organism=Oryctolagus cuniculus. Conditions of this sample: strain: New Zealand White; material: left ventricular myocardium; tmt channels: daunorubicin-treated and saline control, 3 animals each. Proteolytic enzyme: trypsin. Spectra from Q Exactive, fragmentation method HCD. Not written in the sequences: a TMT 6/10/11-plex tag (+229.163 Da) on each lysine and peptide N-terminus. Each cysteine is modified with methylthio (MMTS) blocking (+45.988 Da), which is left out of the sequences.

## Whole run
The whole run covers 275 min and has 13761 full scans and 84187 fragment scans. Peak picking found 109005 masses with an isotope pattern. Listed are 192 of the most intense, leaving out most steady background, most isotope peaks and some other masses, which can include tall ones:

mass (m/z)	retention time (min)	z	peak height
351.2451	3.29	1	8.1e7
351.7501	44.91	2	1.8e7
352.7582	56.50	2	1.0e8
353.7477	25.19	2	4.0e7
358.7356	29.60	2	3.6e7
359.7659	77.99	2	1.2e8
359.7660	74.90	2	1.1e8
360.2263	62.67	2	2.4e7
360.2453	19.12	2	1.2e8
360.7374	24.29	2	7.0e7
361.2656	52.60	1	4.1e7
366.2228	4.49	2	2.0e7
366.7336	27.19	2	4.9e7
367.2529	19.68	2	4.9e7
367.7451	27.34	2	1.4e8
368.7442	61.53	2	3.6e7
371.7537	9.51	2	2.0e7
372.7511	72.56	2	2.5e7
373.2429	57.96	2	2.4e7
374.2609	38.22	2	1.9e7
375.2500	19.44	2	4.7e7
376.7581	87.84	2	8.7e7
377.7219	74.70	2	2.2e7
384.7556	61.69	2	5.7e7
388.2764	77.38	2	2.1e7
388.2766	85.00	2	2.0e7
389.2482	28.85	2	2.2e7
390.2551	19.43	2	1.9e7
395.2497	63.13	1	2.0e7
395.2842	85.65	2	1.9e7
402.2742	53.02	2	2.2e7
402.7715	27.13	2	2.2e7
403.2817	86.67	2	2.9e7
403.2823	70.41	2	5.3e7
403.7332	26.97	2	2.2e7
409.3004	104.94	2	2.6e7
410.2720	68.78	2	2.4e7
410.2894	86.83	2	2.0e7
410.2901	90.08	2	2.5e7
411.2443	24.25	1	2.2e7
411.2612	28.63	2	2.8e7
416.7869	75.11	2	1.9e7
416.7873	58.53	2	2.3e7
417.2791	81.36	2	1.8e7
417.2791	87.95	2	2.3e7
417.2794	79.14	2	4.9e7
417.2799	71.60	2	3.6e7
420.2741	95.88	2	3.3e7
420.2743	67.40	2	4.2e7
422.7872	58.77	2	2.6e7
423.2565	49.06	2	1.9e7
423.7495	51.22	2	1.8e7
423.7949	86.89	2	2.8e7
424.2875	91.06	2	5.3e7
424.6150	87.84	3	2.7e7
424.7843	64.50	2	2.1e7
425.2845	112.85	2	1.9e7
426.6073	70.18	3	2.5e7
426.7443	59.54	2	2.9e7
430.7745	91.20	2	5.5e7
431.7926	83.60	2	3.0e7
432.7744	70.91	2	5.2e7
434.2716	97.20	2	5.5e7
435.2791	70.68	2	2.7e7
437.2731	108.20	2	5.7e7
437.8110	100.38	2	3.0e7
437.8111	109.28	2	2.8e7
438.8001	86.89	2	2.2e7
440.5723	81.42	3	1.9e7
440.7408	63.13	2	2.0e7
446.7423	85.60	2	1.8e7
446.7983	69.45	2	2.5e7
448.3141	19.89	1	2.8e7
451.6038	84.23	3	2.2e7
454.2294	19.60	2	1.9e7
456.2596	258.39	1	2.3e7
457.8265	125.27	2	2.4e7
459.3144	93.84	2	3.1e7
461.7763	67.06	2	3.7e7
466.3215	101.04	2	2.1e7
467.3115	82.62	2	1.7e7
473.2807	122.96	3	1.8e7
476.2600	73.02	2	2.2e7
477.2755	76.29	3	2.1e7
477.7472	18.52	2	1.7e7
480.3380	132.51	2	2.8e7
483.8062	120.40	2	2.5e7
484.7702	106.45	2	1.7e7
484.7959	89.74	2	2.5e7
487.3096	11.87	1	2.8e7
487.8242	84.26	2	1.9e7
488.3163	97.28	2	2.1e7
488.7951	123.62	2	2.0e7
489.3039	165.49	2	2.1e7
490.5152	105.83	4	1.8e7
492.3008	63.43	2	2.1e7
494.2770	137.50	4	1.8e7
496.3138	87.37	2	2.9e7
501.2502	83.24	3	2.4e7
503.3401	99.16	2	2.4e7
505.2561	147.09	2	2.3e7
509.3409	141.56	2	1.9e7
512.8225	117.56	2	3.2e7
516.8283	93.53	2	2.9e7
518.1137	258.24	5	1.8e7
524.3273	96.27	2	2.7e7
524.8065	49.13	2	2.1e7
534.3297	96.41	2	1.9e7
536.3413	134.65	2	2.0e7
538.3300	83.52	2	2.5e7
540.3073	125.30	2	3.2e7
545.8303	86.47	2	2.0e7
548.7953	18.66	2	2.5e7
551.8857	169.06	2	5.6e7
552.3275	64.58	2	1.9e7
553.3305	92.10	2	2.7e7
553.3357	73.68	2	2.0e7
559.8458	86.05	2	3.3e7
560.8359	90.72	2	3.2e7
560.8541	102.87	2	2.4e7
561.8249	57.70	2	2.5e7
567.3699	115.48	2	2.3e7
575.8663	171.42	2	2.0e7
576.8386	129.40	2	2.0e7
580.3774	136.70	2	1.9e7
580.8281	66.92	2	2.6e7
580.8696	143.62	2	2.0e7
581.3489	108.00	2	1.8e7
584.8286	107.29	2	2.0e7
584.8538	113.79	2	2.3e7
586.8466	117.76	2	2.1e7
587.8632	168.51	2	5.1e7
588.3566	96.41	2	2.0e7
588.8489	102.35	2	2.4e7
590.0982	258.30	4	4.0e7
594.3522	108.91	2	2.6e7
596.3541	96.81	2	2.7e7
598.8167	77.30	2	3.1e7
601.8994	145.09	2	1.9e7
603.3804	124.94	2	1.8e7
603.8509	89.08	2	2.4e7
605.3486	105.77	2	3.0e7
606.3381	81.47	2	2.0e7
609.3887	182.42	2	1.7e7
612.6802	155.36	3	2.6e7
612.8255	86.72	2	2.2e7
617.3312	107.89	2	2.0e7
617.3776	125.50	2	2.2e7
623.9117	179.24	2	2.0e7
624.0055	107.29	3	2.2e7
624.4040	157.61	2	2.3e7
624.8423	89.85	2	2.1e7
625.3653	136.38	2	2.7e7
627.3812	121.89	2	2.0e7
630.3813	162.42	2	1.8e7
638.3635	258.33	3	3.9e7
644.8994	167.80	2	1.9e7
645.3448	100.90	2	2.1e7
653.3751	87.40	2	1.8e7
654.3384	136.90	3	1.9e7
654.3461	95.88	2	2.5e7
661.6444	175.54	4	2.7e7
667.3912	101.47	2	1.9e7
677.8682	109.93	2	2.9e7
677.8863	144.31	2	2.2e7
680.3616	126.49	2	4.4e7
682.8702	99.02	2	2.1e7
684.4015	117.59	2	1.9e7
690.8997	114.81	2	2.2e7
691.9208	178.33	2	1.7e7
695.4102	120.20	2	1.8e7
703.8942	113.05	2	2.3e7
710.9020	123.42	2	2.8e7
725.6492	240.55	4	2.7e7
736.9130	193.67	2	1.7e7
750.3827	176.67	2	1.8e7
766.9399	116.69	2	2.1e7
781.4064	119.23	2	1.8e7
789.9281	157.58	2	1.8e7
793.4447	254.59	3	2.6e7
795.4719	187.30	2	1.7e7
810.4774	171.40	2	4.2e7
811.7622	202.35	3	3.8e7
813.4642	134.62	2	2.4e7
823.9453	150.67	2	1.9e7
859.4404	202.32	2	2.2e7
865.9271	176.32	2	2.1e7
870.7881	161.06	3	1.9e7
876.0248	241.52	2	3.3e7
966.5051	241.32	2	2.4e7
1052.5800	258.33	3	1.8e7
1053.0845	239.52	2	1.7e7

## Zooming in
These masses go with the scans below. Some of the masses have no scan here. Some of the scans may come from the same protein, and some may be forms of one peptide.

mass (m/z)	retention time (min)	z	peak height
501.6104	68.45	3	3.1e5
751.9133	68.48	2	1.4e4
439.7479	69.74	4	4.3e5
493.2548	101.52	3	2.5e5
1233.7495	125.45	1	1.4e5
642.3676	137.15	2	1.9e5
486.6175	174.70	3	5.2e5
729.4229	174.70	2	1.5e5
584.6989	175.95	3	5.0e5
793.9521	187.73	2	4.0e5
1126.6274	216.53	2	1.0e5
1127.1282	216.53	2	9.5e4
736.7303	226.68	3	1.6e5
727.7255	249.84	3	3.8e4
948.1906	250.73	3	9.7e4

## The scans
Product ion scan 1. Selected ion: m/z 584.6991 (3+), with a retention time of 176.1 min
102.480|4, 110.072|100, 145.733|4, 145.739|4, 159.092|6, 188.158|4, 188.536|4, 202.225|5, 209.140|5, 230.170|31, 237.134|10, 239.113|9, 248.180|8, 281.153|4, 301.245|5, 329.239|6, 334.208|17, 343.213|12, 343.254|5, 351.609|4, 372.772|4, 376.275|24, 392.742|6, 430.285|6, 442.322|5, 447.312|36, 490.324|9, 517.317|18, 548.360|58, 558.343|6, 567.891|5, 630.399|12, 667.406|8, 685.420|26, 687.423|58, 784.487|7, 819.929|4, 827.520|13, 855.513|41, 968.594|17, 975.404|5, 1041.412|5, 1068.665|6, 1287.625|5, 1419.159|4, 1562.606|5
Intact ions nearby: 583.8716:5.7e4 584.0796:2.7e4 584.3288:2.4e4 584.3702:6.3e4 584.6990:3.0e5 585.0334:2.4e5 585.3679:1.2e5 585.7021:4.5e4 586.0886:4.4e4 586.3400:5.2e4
Marked peaks: 376.28 (y1); 447.31 (y2); 548.36 (y3); 685.42 (y4); 343.21 (y4++); 430.29 (b2); 517.32 (b3); 630.40 (b4); 687.42 (b5); 855.51 (b7); 968.59 (b8); 667.41 (y4-H2O); 334.21 (y4-H2O++); 827.52 (a7); 209.14 (int. VH-CO); 237.13 (int. VH); 239.11 (int. HT); 110.07 (H immonium); 230.17 (intact tag)
Ranking:
  SLSLGPALVHTAK (prob. 0.99)

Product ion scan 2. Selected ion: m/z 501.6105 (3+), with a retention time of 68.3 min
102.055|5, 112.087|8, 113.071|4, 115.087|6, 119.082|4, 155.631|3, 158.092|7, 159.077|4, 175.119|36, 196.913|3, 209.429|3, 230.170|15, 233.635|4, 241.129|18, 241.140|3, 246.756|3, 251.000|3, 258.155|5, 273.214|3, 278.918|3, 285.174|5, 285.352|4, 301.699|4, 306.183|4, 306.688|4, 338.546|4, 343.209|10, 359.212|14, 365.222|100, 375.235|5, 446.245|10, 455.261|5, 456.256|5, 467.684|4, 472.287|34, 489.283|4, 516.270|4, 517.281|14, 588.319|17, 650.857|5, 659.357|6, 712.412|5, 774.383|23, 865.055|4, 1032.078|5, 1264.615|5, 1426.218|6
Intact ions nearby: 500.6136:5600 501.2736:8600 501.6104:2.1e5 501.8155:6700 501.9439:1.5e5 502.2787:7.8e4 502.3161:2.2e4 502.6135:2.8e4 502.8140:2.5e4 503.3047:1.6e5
Marked peaks: 175.12 (y1); 375.24 (y3); 472.29 (y4); 365.22 (y6++); 359.21 (b1); 446.25 (b2); 517.28 (b3); 588.32 (b4); 659.36 (b5); 774.38 (b6); 516.27 (b8++); 158.09 (y1-NH3); 455.26 (y4-NH3); 306.18 (y5-NH3++); 712.41 (y6-NH3); 489.28 (a3); 159.08 (int. SA); 258.16 (int. TR); 456.26 (int. TRPT); 102.06 (E immonium); 112.09 (R-NH3 immonium); 230.17 (intact tag)
Ranking:
  ESAAADTRPTVR (prob. 0.99)

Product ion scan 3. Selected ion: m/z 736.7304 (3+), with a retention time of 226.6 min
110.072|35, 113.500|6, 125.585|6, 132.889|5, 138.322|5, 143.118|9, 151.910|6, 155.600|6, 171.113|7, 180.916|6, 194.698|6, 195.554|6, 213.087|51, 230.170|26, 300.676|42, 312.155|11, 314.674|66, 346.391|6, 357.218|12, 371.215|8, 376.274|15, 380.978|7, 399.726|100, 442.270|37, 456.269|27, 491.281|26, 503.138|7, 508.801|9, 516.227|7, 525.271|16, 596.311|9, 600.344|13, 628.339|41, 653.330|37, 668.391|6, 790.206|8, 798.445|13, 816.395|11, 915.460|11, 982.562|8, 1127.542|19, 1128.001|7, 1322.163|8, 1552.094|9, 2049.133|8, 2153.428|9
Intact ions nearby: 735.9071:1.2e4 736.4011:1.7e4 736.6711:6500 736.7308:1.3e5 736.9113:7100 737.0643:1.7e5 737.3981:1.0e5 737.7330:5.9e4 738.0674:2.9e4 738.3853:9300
Marked peaks: 376.27 (y1); 525.27 (y2); 596.31 (y3); 653.33 (y4); 816.40 (y5); 915.46 (y6); 1127.54 (y8); 491.28 (b3); 628.34 (b4); 314.67 (b4++); 371.22 (b5++); 798.45 (b6); 399.73 (b6++); 456.27 (b7++); 982.56 (b8); 600.34 (a4); 143.12 (int. IG-CO); 171.11 (int. IG); 213.09 (int. PD); 312.16 (int. VPD); 110.07 (H immonium); 230.17 (intact tag)
Ranking:
  GFGHIGIAVPDVYGACK (prob. 0.99)

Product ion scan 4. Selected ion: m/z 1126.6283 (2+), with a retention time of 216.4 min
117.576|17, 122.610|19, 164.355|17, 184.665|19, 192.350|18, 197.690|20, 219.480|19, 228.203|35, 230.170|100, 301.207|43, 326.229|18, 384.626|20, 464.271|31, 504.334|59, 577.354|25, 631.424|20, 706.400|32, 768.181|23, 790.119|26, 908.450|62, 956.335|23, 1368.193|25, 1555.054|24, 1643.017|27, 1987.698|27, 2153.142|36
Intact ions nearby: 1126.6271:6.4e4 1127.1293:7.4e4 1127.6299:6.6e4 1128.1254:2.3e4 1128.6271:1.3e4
Marked peaks: 504.33 (y2); 301.21 (b1); 464.27 (b2); 577.35 (b3); 706.40 (b4); 908.45 (b6); 230.17 (intact tag)
Ranking:
  AYLESDVAISEELVQK (prob. 0.90)

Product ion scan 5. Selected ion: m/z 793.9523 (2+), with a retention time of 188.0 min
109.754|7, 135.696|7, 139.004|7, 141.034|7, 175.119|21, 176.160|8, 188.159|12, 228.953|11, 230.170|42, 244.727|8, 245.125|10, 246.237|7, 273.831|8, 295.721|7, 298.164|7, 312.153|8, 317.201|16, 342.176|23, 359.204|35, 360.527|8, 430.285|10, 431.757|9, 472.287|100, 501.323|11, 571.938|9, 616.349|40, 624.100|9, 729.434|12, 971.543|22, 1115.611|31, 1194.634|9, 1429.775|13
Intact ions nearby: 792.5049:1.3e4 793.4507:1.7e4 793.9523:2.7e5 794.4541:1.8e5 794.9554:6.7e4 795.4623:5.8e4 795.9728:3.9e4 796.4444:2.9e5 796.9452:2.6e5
Marked peaks: 175.12 (y1); 359.20 (y3); 472.29 (y4); 971.54 (y9); 317.20 (b1); 430.29 (b2); 501.32 (b3); 616.35 (b4); 729.43 (b5); 1115.61 (b9); 245.13 (y2-NH3); 342.18 (y3-NH3); 230.17 (intact tag)
Ranking:
  SLADLTAVDIPSR (prob. 0.99)

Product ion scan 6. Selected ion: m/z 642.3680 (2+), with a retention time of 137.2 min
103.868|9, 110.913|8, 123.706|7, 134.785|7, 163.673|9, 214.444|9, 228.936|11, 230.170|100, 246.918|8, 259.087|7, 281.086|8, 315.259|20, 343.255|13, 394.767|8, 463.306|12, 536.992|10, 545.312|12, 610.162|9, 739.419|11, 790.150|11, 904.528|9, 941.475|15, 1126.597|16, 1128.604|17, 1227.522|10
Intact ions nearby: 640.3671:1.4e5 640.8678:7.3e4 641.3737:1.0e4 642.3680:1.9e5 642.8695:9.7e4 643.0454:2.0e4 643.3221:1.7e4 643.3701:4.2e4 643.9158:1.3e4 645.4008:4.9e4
Marked peaks: 463.31 (y2); 739.42 (y4); 941.48 (y6); 343.26 (b1); 545.31 (b3); 315.26 (a1); 230.17 (intact tag)
Ranking:
  ISDEFSK (prob. 0.80)
  none of these (prob. 0.20)

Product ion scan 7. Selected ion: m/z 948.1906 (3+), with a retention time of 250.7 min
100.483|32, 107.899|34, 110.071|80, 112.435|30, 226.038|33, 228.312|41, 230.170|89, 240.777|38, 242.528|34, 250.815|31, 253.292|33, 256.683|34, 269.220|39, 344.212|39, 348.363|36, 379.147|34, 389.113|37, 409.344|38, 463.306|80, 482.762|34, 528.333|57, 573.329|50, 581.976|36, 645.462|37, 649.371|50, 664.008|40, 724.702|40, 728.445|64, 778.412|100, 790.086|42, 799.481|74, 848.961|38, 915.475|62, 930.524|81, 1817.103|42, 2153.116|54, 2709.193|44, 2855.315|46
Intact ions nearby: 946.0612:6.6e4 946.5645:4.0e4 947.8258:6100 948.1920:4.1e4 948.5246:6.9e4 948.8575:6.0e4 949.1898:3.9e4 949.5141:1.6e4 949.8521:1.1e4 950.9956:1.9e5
Marked peaks: 463.31 (y2); 649.37 (y4); 778.41 (y5); 915.48 (y6); 344.21 (b1); 528.33 (b3); 728.45 (b5); 799.48 (b6); 930.52 (b7); 110.07 (H immonium); 230.17 (intact tag)
Ranking:
  NALSLAMLTSLQNDILHEADSK (prob. 0.90)

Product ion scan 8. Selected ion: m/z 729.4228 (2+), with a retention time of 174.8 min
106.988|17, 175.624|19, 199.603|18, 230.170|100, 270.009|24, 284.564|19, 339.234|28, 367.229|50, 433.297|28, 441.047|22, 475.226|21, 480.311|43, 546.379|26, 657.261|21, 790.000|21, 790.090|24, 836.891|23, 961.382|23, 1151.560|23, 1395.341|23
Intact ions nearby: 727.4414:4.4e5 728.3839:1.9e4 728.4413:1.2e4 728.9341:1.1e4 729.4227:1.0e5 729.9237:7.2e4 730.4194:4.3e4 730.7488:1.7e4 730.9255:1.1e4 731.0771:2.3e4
Marked peaks: 433.30 (y2); 546.38 (y3); 367.23 (b1); 480.31 (b2); 339.23 (a1); 230.17 (intact tag)
Ranking:
  HLMWDLGK (prob. 0.95)

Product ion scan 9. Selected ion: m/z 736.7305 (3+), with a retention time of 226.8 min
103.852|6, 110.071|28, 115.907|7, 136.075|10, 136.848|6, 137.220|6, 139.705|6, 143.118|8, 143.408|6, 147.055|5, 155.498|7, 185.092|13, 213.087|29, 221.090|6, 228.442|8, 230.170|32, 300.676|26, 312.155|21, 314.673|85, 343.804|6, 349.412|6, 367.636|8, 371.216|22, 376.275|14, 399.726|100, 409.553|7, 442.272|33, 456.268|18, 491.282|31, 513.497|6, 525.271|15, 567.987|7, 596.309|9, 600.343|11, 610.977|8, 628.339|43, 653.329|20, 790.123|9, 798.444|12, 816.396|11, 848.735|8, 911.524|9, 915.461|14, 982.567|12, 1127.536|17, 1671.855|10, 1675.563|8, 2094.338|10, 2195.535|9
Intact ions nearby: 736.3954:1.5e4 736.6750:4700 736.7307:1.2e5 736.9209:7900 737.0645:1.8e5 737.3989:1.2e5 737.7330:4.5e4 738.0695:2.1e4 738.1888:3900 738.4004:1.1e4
Same precursor as scan 3 and at about the same time. The peaks in common include scan 3's b8, y1, y2, y3, y4, y5, y6 and y8.
Marked peaks: 376.28 (y1); 525.27 (y2); 596.31 (y3); 653.33 (y4); 816.40 (y5); 915.46 (y6); 1127.54 (y8); 491.28 (b3); 628.34 (b4); 314.67 (b4++); 371.22 (b5++); 798.44 (b6); 399.73 (b6++); 911.52 (b7); 456.27 (b7++); 982.57 (b8); 600.34 (a4); 185.09 (int. PD-CO); 213.09 (int. PD); 221.09 (int. YG); 312.16 (int. VPD); 110.07 (H immonium); 136.08 (Y immonium); 230.17 (intact tag)
Ranking:
  GFGHIGIAVPDVYGACK (prob. 0.99)

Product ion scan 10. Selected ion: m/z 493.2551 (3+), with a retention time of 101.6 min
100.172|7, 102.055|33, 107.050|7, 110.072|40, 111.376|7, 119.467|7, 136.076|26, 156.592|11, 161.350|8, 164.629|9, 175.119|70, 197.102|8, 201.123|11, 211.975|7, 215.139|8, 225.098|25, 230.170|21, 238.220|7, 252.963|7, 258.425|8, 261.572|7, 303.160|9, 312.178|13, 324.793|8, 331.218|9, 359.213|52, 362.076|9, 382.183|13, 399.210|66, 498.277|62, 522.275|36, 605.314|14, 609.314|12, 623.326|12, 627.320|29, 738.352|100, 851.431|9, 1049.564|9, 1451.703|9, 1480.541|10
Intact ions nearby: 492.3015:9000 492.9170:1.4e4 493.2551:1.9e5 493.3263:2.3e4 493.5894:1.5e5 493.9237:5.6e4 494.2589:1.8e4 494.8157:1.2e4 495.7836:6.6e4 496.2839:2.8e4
Marked peaks: 175.12 (y1); 312.18 (y2); 156.59 (y2++); 399.21 (y3); 498.28 (y4); 627.32 (y5); 359.21 (b1); 522.28 (b2); 623.33 (b3); 738.35 (b4); 851.43 (b5); 382.18 (y3-NH3); 609.31 (y5-H2O); 605.31 (b3-H2O); 331.22 (a1); 197.10 (int. SH-CO); 225.10 (int. SH); 102.06 (E immonium); 110.07 (H immonium); 136.08 (Y immonium); 230.17 (intact tag)
Ranking:
  EYTDLEVSHR (prob. 0.99)

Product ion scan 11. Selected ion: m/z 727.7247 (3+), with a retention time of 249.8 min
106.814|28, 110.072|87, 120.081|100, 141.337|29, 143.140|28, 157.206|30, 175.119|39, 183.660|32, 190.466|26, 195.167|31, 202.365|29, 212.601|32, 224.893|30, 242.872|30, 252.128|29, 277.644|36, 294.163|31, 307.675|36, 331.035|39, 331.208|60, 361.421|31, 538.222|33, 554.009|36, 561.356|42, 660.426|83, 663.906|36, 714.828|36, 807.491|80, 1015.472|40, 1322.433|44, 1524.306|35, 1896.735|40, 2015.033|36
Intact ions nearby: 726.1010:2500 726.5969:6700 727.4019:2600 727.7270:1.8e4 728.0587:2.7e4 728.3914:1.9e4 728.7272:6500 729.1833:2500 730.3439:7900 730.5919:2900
Marked peaks: 175.12 (y1); 331.21 (y3); 561.36 (b3); 660.43 (b4); 807.49 (b5); 1015.47 (y8-H2O); 110.07 (H immonium); 120.08 (F immonium)
Ranking:
  FALVFPLMYHTWN[+0.9840]GVR (prob. 0.45)
  none of these (prob. 0.55)

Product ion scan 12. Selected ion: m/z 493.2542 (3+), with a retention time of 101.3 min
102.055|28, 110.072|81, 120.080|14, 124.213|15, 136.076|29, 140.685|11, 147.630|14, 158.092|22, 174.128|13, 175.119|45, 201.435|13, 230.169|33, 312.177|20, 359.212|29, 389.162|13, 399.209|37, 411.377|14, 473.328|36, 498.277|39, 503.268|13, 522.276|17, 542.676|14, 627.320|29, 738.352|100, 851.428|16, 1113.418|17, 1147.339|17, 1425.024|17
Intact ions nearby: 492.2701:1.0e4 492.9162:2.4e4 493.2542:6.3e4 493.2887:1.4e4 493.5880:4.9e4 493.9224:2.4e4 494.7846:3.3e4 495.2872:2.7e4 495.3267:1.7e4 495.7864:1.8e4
The same precursor as scan 10 and at about the same time. Recurring here: that scan's b2, b4, b5, y1, y2, y3, y4 and y5.
Marked peaks: 175.12 (y1); 312.18 (y2); 399.21 (y3); 498.28 (y4); 627.32 (y5); 359.21 (b1); 522.28 (b2); 738.35 (b4); 851.43 (b5); 158.09 (y1-NH3); 102.06 (E immonium); 110.07 (H immonium); 136.08 (Y immonium); 230.17 (intact tag)
Ranking:
  EYTDLEVSHR (prob. 0.99)

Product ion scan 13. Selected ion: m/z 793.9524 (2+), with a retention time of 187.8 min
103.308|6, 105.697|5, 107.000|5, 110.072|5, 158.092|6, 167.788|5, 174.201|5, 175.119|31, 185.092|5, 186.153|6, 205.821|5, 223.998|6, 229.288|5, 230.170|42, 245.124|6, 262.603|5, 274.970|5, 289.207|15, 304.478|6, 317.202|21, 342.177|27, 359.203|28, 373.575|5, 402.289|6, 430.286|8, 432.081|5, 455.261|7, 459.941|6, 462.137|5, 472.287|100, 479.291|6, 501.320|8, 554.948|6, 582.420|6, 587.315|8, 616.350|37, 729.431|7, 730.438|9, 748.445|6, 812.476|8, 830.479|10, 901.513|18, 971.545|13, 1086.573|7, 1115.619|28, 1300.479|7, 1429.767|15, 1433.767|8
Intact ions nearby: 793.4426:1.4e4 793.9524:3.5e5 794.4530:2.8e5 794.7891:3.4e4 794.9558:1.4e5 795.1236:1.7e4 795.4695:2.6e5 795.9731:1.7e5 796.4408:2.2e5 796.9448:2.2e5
The same precursor as scan 5 and at about the same time. Shared peaks include scan 5's b3, b4, b5, b9, y1, y3, y4 and y9.
Marked peaks: 175.12 (y1); 359.20 (y3); 472.29 (y4); 587.32 (y5); 971.55 (y9); 1086.57 (y10); 317.20 (b1); 430.29 (b2); 501.32 (b3); 616.35 (b4); 729.43 (b5); 830.48 (b6); 901.51 (b7); 1115.62 (b9); 158.09 (y1-NH3); 245.12 (y2-NH3); 342.18 (y3-NH3); 455.26 (y4-NH3); 812.48 (b6-H2O); 289.21 (a1); 402.29 (a2); 185.09 (int. PS); 230.17 (intact tag)
Ranking:
  SLADLTAVDIPSR (prob. 0.99)

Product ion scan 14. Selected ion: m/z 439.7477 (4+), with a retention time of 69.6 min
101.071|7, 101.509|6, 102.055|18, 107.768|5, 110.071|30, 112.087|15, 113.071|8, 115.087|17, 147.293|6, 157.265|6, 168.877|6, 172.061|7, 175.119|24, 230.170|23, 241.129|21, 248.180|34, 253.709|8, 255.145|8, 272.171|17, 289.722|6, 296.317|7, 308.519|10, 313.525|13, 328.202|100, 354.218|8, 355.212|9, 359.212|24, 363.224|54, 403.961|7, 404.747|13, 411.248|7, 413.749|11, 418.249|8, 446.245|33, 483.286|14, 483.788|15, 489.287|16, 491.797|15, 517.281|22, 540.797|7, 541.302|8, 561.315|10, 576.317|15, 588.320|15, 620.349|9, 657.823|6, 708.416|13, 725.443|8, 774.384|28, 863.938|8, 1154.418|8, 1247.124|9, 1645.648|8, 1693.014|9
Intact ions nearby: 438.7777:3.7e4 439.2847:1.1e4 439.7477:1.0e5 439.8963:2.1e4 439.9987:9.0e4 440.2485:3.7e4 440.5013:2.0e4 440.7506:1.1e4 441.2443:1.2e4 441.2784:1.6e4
Relative to scan 2, the neutral mass is about 253.15 Da heavier. Recurring here: scan 2's b1, b2, b3, b4, b6 and y1. Shifted by that mass, divided by the ion's charge: that scan's y4 to 725.44 (y6 here), y6++ to 491.80 (y8++ here).
Marked peaks: 175.12 (y1); 272.17 (y2); 725.44 (y6); 363.22 (y6++); 491.80 (y8++); 328.20 (y8+++); 620.35 (y11++); 359.21 (b1); 446.25 (b2); 517.28 (b3); 588.32 (b4); 774.38 (b6); 255.15 (y2-NH3); 411.25 (y3-NH3); 708.42 (y6-NH3); 354.22 (y6-H2O++); 483.29 (y8-NH3++); 540.80 (y9-NH3++); 576.32 (y10-NH3++); 418.25 (a2); 489.29 (a3); 102.06 (E immonium); 112.09 (R-NH3 immonium); 230.17 (intact tag); 483.79 (y8-NH3++ 13C); 541.30 (y9-NH3++ 13C)
Ranking:
  ESAAADTRPTVRPR (prob. 0.99)

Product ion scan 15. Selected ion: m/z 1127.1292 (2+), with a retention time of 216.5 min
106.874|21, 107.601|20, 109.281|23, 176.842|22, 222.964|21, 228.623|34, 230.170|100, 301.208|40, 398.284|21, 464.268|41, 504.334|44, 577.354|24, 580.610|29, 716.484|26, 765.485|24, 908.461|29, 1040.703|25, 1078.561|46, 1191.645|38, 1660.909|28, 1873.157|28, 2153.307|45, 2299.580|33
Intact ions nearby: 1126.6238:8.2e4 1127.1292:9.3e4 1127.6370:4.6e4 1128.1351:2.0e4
Marked peaks: 504.33 (y2); 716.48 (y4); 301.21 (b1); 464.27 (b2); 577.35 (b3); 908.46 (b6); 1078.56 (b8); 1191.65 (b9); 230.17 (intact tag)
Ranking:
  AYLESDVAISEELVQK isolated at M+1 (prob. 0.99)

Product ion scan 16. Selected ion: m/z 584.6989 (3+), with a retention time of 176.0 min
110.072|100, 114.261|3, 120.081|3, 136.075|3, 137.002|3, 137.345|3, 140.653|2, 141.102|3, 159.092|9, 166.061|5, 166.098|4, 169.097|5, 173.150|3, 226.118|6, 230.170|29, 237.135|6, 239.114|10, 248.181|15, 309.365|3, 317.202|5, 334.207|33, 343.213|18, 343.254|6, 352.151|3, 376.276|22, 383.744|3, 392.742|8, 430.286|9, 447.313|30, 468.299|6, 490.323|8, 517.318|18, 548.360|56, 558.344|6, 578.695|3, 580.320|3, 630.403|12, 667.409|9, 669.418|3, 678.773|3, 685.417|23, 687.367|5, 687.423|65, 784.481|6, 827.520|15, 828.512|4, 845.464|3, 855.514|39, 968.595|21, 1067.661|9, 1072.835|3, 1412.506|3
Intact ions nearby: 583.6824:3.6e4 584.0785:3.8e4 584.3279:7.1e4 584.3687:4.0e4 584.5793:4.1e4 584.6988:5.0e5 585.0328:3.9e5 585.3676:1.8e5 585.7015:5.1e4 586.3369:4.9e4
Same precursor as scan 1 and at about the same time. Recurring here: scan 1's b5, b7, b8, y1, y2, y3, y4 and y4++.
Marked peaks: 376.28 (y1); 447.31 (y2); 548.36 (y3); 685.42 (y4); 343.21 (y4++); 317.20 (b1); 430.29 (b2); 517.32 (b3); 630.40 (b4); 687.42 (b5); 784.48 (b6); 855.51 (b7); 968.60 (b8); 1067.66 (b9); 667.41 (y4-H2O); 334.21 (y4-H2O++); 383.74 (y5-H2O++); 669.42 (b5-H2O); 827.52 (a7); 578.70 (p-H2O+++); 141.10 (int. PA-CO); 169.10 (int. PA); 226.12 (int. GPA); 237.14 (int. VH); 239.11 (int. HT); 110.07 (H immonium); 230.17 (intact tag)
Ranking:
  SLSLGPALVHTAK (prob. 0.99)

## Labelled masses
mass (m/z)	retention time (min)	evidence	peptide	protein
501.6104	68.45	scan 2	ESAAADTRPTVR	NDUFS3
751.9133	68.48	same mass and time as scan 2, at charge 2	ESAAADTRPTVR	NDUFS3
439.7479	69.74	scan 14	ESAAADTRPTVRPR	NDUFS3
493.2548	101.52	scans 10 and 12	EYTDLEVSHR	RTN4
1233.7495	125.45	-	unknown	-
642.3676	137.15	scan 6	ISDEFSK (uncertain)	RTN4, if the peptide is right
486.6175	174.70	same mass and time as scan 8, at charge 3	HLMWDLGK	SDHC
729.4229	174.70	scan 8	HLMWDLGK	SDHC
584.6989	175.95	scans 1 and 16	SLSLGPALVHTAK	SDHC
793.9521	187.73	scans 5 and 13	SLADLTAVDIPSR	NDUFS3
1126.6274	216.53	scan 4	AYLESDVAISEELVQK	RTN4
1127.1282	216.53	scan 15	AYLESDVAISEELVQK isolated at M+1	RTN4
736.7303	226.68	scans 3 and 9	GFGHIGIAVPDVYGACK	GLO1
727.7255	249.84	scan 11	FALVFPLMYHTWN[+0.9840]GVR (only a guess)	SDHC, if the peptide is right
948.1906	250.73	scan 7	NALSLAMLTSLQNDILHEADSK	ECHDC3

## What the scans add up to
- Scans 1, 8 and 16: 2 peptides of Succinate dehydrogenase cytochrome b560 subunit, mitochondrial (SDHC, A0A5F9DV36). These scans cover residues 105-117 and 134-141 of its 169 residues. Scan 11 may belong here too.
- Scans 2, 5, 13 and 14: 3 peptides of NADH dehydrogenase [ubiquinone] iron-sulfur protein 3, mitochondrial (NDUFS3, G1SQU6). These scans cover residues 36-49 and 109-121 of its 263 residues.
- Scans 4, 10, 12 and 15: 2 peptides of Reticulon (RTN4, G1T2I5). These scans cover residues 808-817 and 993-1008 of its 1110 residues. Scan 6 may belong here too.